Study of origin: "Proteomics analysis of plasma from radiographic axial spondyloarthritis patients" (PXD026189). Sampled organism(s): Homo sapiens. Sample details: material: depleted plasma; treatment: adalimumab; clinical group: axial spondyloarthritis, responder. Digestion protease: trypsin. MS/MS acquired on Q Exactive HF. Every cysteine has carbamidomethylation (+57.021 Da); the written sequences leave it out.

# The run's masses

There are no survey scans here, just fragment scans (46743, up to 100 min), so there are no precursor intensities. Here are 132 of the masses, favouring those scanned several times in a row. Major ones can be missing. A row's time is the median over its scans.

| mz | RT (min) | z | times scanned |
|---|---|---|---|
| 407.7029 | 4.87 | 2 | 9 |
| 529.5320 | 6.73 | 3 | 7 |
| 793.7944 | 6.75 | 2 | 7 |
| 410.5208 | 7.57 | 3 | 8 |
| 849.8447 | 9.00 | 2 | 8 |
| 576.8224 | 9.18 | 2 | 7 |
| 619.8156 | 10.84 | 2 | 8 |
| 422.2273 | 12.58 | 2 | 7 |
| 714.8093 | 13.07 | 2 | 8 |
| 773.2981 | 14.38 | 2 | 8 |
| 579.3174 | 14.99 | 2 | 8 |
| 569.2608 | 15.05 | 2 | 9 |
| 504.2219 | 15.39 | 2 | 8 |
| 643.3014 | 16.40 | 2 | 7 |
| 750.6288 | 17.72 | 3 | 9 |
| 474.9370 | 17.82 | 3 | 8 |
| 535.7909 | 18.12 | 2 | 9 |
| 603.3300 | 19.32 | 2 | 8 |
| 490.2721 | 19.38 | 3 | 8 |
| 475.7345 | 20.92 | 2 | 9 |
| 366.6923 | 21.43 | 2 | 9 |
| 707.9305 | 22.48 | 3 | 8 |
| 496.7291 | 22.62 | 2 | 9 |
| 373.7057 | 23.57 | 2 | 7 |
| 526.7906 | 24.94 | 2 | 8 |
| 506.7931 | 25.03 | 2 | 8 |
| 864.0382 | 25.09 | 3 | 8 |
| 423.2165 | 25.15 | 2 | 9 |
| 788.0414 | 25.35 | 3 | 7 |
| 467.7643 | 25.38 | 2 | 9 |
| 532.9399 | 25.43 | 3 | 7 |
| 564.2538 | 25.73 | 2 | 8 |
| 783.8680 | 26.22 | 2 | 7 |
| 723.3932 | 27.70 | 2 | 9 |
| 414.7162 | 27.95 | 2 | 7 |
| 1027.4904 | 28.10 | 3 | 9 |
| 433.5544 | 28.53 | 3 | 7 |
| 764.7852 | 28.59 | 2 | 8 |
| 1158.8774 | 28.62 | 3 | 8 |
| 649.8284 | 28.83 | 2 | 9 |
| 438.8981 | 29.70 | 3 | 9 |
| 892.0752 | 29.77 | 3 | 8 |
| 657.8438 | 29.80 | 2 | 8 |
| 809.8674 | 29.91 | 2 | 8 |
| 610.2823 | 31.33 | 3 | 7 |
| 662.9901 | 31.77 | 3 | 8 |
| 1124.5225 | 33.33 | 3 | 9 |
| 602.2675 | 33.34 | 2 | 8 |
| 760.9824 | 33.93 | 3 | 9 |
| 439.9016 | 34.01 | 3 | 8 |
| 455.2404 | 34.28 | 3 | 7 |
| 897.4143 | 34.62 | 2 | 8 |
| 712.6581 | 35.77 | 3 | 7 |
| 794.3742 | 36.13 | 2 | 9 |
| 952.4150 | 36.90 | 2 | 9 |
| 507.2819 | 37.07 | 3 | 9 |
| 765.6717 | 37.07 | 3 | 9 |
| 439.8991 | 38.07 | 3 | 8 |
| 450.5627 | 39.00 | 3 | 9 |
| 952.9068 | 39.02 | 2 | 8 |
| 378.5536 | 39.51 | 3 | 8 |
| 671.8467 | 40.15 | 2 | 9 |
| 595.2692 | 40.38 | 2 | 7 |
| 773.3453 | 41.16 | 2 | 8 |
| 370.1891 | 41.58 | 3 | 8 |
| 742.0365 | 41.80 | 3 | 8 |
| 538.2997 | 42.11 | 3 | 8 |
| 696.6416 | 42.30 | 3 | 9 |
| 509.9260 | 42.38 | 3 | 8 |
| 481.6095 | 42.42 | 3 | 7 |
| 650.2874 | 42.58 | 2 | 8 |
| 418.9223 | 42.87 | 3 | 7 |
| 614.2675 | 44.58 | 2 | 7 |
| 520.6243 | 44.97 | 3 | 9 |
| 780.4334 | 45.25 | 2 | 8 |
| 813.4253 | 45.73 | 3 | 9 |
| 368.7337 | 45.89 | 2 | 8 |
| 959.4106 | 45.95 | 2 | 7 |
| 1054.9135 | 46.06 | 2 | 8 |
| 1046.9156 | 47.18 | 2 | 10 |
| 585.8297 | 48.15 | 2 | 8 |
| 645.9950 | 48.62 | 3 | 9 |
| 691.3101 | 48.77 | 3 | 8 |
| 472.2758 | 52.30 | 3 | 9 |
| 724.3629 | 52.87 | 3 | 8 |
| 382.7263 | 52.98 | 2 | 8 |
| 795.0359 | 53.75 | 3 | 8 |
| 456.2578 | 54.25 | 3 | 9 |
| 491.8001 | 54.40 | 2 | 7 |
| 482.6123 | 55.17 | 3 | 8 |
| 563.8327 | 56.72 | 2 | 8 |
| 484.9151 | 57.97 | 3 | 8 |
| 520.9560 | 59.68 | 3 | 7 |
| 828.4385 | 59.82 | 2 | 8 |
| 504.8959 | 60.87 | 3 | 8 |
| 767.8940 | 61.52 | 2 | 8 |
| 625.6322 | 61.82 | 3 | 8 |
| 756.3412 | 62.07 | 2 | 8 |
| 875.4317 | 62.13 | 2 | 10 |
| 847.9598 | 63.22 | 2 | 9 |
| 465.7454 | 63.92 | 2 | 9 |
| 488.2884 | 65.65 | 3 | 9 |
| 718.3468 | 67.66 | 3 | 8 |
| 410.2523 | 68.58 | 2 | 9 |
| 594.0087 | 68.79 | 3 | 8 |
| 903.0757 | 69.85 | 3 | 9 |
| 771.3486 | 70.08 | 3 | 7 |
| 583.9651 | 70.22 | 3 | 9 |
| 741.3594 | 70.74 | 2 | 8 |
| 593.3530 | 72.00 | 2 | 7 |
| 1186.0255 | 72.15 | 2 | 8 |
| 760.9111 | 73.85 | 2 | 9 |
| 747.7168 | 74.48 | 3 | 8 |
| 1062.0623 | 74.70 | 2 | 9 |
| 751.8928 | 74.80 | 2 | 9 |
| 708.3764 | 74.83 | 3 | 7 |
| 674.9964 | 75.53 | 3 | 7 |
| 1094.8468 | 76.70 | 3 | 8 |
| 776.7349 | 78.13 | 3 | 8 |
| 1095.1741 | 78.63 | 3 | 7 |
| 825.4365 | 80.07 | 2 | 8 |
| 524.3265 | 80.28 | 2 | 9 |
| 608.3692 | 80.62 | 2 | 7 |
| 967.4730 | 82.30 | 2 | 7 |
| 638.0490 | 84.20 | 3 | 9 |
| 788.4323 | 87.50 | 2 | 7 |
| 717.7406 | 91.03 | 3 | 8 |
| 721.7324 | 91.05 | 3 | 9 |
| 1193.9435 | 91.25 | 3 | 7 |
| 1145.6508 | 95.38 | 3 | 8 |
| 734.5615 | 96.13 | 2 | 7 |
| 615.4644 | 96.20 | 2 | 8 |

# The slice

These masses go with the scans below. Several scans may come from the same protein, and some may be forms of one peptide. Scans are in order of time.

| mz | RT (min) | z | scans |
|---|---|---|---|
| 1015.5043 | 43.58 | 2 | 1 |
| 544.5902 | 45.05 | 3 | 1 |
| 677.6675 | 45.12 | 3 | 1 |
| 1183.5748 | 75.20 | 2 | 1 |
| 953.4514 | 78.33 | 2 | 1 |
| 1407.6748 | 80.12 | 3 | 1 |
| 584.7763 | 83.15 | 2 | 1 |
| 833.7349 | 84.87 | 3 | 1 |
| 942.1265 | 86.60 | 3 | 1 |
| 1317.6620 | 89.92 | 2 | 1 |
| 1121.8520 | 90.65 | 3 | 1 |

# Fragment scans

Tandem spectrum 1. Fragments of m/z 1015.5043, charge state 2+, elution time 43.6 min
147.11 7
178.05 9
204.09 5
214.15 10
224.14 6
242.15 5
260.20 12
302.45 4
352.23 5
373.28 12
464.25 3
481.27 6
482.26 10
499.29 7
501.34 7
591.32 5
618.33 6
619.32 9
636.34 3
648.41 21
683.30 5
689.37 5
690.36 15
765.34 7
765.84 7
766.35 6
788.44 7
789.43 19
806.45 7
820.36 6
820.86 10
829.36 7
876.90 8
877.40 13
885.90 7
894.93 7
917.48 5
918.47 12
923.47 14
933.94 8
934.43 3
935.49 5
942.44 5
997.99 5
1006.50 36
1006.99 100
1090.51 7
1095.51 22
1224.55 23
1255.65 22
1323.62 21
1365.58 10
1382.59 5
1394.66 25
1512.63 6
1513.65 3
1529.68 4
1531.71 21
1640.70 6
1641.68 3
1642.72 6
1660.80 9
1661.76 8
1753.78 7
Fragment assignments:
  147.11 y1
  214.15 a2
  224.14 b2-18
  242.15 b2
  260.20 y2
  352.23 b3-18
  373.28 y3
  481.27 b4-18
  482.26 b4-17
  499.29 b4
  501.34 y4
  618.33 b5-18
  619.32 b5-17
  636.34 b5
  648.41 y5
  683.30 b12-17^2
  689.37 b6-18
  690.36 b6-17
  765.34 b13^2
  765.84 b13^2+i
  766.35 y13^2
  788.44 b7-18
  789.43 b7-17
  806.45 b7
  820.36 b14-18^2
  820.86 b14-17^2
  829.36 b14^2
  876.90 b15-18^2
  877.40 b15-17^2
  885.90 b15^2
  894.93 y15^2
  917.48 b8-18
  918.47 b8-17
  923.47 y7
  933.94 b16-17^2
  935.49 b8
  942.44 b16^2
  1006.50 precursor-18^2
  1006.99 precursor-17^2
  1090.51 b10-17
  1095.51 y9
  1224.55 y10
  1323.62 y11
  1365.58 b12-17
  1382.59 b12
  1394.66 y12
  1512.63 b13-17
  1529.68 b13
  1531.71 y13
  1640.70 b14-17
  1753.78 b15-17
Call: QLKEHAVEGDCDFQLLK - 0.99

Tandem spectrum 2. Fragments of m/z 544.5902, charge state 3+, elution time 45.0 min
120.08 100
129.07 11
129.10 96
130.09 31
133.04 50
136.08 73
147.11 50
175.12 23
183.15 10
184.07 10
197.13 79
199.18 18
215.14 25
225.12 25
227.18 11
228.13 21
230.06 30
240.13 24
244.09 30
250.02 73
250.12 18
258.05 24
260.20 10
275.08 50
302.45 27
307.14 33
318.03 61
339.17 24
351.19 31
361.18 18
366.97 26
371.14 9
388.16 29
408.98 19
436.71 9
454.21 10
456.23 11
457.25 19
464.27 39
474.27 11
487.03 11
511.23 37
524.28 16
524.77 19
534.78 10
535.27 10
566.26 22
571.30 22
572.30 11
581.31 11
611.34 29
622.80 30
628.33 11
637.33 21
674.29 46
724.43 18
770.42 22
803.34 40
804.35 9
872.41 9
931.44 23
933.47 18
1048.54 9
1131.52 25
Fragment assignments:
  120.08 immonium F
  129.10 y1-18
  130.09 y1-17
  133.04 a1
  136.08 immonium Y
  147.11 y1
  258.05 b2-17
  275.08 b2
  307.14 y2
  371.14 b3-17
  388.16 b3
  454.21 y3
  511.23 y4
  566.26 y9^2
  622.80 y10^2
  674.29 y5
  803.34 y6
  931.44 y7
  1131.52 y9
Call: CNLLAEKQ[Deamidated]YGFCK - 0.99

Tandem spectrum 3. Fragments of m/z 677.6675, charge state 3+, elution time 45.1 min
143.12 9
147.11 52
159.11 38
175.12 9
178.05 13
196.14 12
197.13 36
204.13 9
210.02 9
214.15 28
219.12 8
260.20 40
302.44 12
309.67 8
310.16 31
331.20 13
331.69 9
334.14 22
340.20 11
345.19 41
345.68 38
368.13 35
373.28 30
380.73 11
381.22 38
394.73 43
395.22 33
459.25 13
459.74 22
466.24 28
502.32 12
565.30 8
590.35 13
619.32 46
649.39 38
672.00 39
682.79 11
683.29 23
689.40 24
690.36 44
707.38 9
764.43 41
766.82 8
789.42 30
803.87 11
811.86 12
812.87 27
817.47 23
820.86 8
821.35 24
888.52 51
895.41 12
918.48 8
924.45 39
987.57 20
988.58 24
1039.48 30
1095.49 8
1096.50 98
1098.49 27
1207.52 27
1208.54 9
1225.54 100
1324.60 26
Against scan 1, this peptide measures about 0.99 Da heavier. Recurring here: scan 1's y1, y2 and y3. Shifted by that mass: that scan's y4 to 502.32, y5 to 649.39, y7 to 924.45, y9 to 1096.50, y10 to 1225.54.
Fragment assignments:
  147.11 y1
  214.15 a2
  260.20 y2
  309.67 b5-18^2
  310.16 b5-17^2
  345.19 b6-18^2
  345.68 b6-17^2
  373.28 y3
  394.73 b7-18^2
  395.22 b7-17^2
  459.25 b8-18^2
  459.74 b8-17^2
  466.24 KEHA internal
  502.32 y4
  619.32 b5-17
  649.39 y5
  672.00 precursor-17^3
  682.79 b12-18^2
  683.29 b12-17^2
  690.36 b6-17
  707.38 b6
  764.43 y6
  789.42 b7-17
  820.86 b14-18^2
  821.35 b14-17^2
  895.41 y15^2
  918.48 b8-17
  924.45 y7
  1039.48 y8
  1096.50 y9
  1207.52 y10-18
  1225.54 y10
  1324.60 y11
Call: QLKEHAVEGDCDFQ[Deamidated]LLK - 0.99

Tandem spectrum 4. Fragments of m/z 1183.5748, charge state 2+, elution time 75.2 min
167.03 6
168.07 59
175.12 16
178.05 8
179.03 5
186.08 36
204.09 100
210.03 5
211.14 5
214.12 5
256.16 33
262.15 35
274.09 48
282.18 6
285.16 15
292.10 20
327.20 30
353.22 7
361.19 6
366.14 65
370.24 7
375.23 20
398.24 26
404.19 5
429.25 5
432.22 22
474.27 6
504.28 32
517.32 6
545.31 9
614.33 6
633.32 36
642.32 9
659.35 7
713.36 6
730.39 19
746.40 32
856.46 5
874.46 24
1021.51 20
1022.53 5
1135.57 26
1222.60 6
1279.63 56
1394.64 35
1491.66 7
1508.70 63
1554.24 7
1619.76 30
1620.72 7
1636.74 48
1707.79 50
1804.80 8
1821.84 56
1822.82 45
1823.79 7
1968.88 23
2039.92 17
Fragment assignments:
  175.12 y1
  256.16 b3
  262.15 y2
  327.20 b4
  370.24 a5
  375.23 y3
  398.24 b5
  504.28 y4
  545.31 b6
  633.32 y5
  642.32 b7-17
  659.35 b7
  713.36 b8-17
  730.39 b8
  746.40 y6
  856.46 y7-18
  874.46 y7
  1135.57 y9
  1222.60 y10
  1279.63 y11
  1394.64 y12
  1491.66 y13-17
  1508.70 y13
  1620.72 b16
  1636.74 y14
  1707.79 y15
  1804.80 y16-17
  1821.84 y16
  1968.88 y17
  2039.92 y18
Call: AALAAFNAQNN[Deamidated]GSNFQLEEISR - 0.99

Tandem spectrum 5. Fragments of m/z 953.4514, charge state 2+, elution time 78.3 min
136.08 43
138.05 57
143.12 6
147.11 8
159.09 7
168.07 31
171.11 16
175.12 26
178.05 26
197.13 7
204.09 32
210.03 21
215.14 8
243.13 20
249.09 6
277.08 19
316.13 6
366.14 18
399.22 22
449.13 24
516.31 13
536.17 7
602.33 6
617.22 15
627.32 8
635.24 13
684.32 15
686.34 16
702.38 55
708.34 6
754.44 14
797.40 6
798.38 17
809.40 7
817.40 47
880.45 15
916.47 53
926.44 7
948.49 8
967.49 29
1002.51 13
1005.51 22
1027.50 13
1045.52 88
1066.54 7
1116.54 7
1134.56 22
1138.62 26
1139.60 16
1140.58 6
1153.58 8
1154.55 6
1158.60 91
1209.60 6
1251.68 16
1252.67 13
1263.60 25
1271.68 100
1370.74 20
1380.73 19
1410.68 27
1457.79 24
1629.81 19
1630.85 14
Fragment assignments:
  175.12 y1
  215.14 LE-28 internal
  243.13 LE internal
  249.09 a2
  277.08 b2
  449.13 b4
  516.31 y4
  536.17 b5
  617.22 b6-18
  635.24 b6
  684.32 b7-64
  702.38 y6
  817.40 y7
  916.47 y8
  1027.50 y9-18
  1045.52 y9
  1140.58 y10-18
  1158.60 y10
  1271.68 y11
  1370.74 y12
  1457.79 y13
Call: M[Oxidation]EGDSVLLEVDGEEVLR - 0.90

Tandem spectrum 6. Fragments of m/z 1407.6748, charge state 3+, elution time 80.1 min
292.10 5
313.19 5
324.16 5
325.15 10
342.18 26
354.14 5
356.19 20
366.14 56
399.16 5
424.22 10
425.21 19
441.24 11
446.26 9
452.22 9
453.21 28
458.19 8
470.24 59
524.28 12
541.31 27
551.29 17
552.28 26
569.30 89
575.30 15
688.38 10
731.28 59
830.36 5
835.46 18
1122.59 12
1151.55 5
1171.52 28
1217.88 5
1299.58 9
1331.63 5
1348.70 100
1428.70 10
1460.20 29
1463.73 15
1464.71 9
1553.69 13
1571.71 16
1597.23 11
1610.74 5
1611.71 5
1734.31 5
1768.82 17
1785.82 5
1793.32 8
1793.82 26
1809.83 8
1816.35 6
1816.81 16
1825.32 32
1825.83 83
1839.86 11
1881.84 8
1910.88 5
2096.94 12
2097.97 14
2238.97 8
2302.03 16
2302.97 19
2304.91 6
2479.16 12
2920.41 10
Fragment assignments:
  313.19 SKP internal
  342.18 QNV internal
  356.19 b3
  441.24 PQSK internal
  446.26 y4
  452.22 b4-18
  453.21 b4-17
  458.19 PSGTD internal
  470.24 b4
  541.31 a5
  551.29 b5-18
  552.28 b5-17
  569.30 b5
  575.30 y5
  688.38 y6
  835.46 y7
  1122.59 y10
  1299.58 b13
  1348.70 y12
  1460.20 y27^2
  1463.73 y13
  1610.74 y14
  1611.71 b16
  1768.82 y16
  1816.35 y35-18^2
  1816.81 y35-17^2
  1825.32 y35^2
  1825.83 y35^2+i
  1839.86 y17
  1910.88 y18
  2479.16 y23
Call: VQQNVPSGTDTGDPQSKPLGDWAAGTM[Oxidation]DPESSIFIEDAIK isolated at M+3 - 0.90

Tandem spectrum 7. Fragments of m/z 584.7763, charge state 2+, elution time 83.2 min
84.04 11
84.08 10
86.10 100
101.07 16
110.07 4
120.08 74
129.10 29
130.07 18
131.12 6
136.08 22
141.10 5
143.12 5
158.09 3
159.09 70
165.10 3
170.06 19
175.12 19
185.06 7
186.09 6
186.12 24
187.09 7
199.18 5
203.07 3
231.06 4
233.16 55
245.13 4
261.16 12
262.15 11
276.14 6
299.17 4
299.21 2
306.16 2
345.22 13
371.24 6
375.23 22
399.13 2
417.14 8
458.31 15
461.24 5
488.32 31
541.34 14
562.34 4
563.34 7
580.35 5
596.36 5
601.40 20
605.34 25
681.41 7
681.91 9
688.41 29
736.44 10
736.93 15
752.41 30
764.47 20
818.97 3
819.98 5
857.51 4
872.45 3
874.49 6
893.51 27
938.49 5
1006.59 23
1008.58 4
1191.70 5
Fragment assignments:
  86.10 immonium L/I
  120.08 immonium F
  158.09 y1-17
  159.09 immonium W
  175.12 y1
  203.07 a2
  231.06 b2
  345.22 y3
  399.13 b3-18
  417.14 b3
  458.31 y4
  461.24 y7-17^2
  541.34 y5-64
  605.34 y5
  688.41 y6-64
  752.41 y6
  874.49 y7-64
  938.49 y7
Call: DDWFM[Oxidation]LGLR - 0.99
Further peaks fit a co-eluting peptide: LFQGLGKLEYLLLSR, 3+, precursor 584.01. Ions: b2 261.16, y2 262.15, y3 375.23, y4 488.32, y5 601.40, y6 764.47, y7 893.51, y8 1006.59, y10 1191.70

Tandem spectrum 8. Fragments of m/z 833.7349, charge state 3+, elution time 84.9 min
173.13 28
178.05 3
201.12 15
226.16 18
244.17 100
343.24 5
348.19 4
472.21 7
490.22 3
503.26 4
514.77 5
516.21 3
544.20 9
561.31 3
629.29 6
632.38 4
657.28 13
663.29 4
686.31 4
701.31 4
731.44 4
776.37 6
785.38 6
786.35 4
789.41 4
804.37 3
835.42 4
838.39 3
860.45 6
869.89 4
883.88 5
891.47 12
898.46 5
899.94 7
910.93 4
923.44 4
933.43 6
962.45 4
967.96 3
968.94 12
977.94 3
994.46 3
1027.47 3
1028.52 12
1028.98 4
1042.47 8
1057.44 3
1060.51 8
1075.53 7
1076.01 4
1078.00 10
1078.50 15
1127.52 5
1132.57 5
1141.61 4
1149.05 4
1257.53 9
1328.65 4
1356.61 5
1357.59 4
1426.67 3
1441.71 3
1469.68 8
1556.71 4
Fragment assignments:
  173.13 a2
  201.12 b2
  226.16 y2-18
  244.17 y2
  343.24 y3
  348.19 b3
  514.77 y9^2
  632.38 y6
  701.31 b6
  731.44 y7
  835.42 y15^2
  891.47 y8
  899.94 y16^2
  1028.52 y9
  1141.61 y10
Call: SLFTDLEAENDVLHCVAFAVPK, carrying an aluminium ion in place of three protons (+23.958 Da) at an undetermined site - 0.90

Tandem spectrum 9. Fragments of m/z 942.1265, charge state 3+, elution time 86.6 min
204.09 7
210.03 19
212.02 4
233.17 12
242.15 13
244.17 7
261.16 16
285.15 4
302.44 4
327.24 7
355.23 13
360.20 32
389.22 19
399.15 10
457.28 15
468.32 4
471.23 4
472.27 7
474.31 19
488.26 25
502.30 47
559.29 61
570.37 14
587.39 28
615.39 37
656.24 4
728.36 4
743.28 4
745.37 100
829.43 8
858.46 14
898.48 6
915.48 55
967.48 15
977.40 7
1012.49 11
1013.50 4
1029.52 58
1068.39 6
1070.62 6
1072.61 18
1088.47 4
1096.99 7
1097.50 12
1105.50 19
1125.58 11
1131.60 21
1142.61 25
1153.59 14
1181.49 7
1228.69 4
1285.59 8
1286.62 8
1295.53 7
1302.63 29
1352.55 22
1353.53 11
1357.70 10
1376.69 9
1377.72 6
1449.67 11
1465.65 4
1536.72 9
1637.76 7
Fragment assignments:
  233.17 a2
  242.15 LGA internal
  261.16 b2
  285.15 LNG internal
  355.23 LGAL internal
  360.20 y3
  389.22 FLGA internal
  399.15 PGED internal
  471.23 y4-17
  474.31 a5
  488.26 y4
  502.30 b5
  559.29 y5
  587.39 a6
  615.39 b6
  745.37 y6
  858.46 y7
  915.48 y8
  1012.49 y9-17
  1029.52 y9
  1096.99 y20-17^2
  1097.50 y20-17^2+i
  1105.50 y20^2
  1125.58 y10-17
  1142.61 y10
  1302.63 y11
Call: LFLGALPGEDSSTSFCLNGLWAQGQR - 0.99

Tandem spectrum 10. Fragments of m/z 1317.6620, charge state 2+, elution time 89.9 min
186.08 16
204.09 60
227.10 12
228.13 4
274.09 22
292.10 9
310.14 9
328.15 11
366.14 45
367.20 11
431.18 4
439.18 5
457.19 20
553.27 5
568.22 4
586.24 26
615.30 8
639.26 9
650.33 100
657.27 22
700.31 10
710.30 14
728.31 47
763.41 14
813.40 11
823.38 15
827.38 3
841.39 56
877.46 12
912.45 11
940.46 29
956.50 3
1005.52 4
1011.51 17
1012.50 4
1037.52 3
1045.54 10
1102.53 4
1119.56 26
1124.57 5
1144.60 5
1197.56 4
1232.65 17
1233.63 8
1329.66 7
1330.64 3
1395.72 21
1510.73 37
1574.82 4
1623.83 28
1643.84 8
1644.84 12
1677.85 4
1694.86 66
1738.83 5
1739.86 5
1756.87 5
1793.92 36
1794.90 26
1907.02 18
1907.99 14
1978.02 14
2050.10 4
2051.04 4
Fragment assignments:
  227.10 b2
  228.13 IN internal
  310.14 b3-18
  328.15 b3
  367.20 y3
  431.18 TEEA internal
  439.18 b4-18
  457.19 b4
  553.27 y4
  568.22 b5-18
  586.24 b5
  639.26 b6-18
  650.33 y5
  657.27 b6
  700.31 a7
  710.30 b7-18
  728.31 b7
  763.41 y6
  813.40 a8
  823.38 b8-18
  841.39 b8
  877.46 y7
  940.46 b9
  1005.52 y8
  1011.51 b10
  1102.53 y9-17
  1119.56 y9
  1124.57 b11
  1232.65 y10
  1395.72 y11
  1510.73 y12
  1623.83 y13
  1677.85 y14-17
  1694.86 y14
  1739.86 b16-18
  1793.92 y15
  1907.02 y16
  1978.02 y17
Call: PETEEAALVAIDYINQNLPWGYK - 0.99

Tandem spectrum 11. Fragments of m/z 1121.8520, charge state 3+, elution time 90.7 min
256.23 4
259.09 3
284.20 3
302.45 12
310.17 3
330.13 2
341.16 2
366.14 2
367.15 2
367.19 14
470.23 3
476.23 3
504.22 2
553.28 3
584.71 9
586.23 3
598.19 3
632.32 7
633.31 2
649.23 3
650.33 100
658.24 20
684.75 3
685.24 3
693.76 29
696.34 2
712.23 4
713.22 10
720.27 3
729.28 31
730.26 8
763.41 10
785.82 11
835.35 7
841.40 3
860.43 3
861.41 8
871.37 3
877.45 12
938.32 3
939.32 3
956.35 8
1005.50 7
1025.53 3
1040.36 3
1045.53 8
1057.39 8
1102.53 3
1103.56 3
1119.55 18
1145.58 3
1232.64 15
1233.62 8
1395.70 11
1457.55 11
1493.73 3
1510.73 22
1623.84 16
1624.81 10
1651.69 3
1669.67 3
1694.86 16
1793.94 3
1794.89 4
Against scan 10, this peptide measures about 729.22 Da heavier. The peaks in common include that scan's y8, y9, y10, y11, y12, y13, y14 and y15. Shifted by that mass: scan 10's b3 to 1057.39 (b9 here), b7 to 1457.55 (b13 here).
Fragment assignments:
  259.09 EE internal
  284.20 ALV internal
  310.17 y2
  330.13 EEA internal
  341.16 PWG internal
  367.19 y3
  470.23 INQN internal
  553.28 y4
  586.23 PETEE internal
  598.19 b5-17
  633.31 y5-17
  650.33 y5
  712.23 b6-18
  713.22 b6-17
  763.41 y6
  860.43 y7-17
  877.45 y7
  938.32 b8-18
  939.32 b8-17
  956.35 b8
  1005.50 y8
  1040.36 b9-17
  1057.39 b9
  1102.53 y9-17
  1119.55 y9
  1145.58 y20-17^2
  1232.64 y10
  1395.70 y11
  1457.55 b13
  1493.73 y12-17
  1510.73 y12
  1623.84 y13
  1651.69 b15-18
  1694.86 y14
  1793.94 y15
Call: QPNCDDPETEEAALVAIDYINQNLPWGYK - 0.99

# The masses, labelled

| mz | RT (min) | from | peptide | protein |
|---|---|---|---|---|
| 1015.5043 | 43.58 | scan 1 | QLKEHAVEGDCDFQLLK | AHSG |
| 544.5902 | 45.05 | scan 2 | CNLLAEKQ[Deamidated]YGFCK | AHSG |
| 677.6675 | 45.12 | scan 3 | QLKEHAVEGDCDFQ[Deamidated]LLK | AHSG |
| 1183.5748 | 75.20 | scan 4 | AALAAFNAQNN[Deamidated]GSNFQLEEISR | AHSG |
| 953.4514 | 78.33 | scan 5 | M[Oxidation]EGDSVLLEVDGEEVLR | SHBG |
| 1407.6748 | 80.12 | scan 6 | VQQNVPSGTDTGDPQSKPLGDWAAGTM[Oxidation]DPESSIFIEDAIK isolated at M+3 | APOL1 |
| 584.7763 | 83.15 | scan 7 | DDWFM[Oxidation]LGLR | SHBG |
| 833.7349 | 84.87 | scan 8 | SLFTDLEAENDVLHCVAFAVPK with an aluminium ion in place of three protons (+23.958 Da) (unlocalised) | A2M |
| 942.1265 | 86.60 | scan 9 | LFLGALPGEDSSTSFCLNGLWAQGQR | SHBG |
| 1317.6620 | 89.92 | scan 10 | PETEEAALVAIDYINQNLPWGYK | AHSG |
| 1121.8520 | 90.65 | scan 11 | QPNCDDPETEEAALVAIDYINQNLPWGYK | AHSG |

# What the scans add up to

- Scans 1, 2, 3, 4, 10 and 11: 5 peptides of Alpha-2-HS-glycoprotein (AHSG, P02765). These scans cover residues 29-57, 104-120, 166-187 and 219-231 of its 367 residues.
- Scans 5, 7 and 9: 3 peptides of Sex hormone-binding globulin (SHBG, P04278). These scans cover residues 93-101, 136-152 and 347-372 of its 402 residues.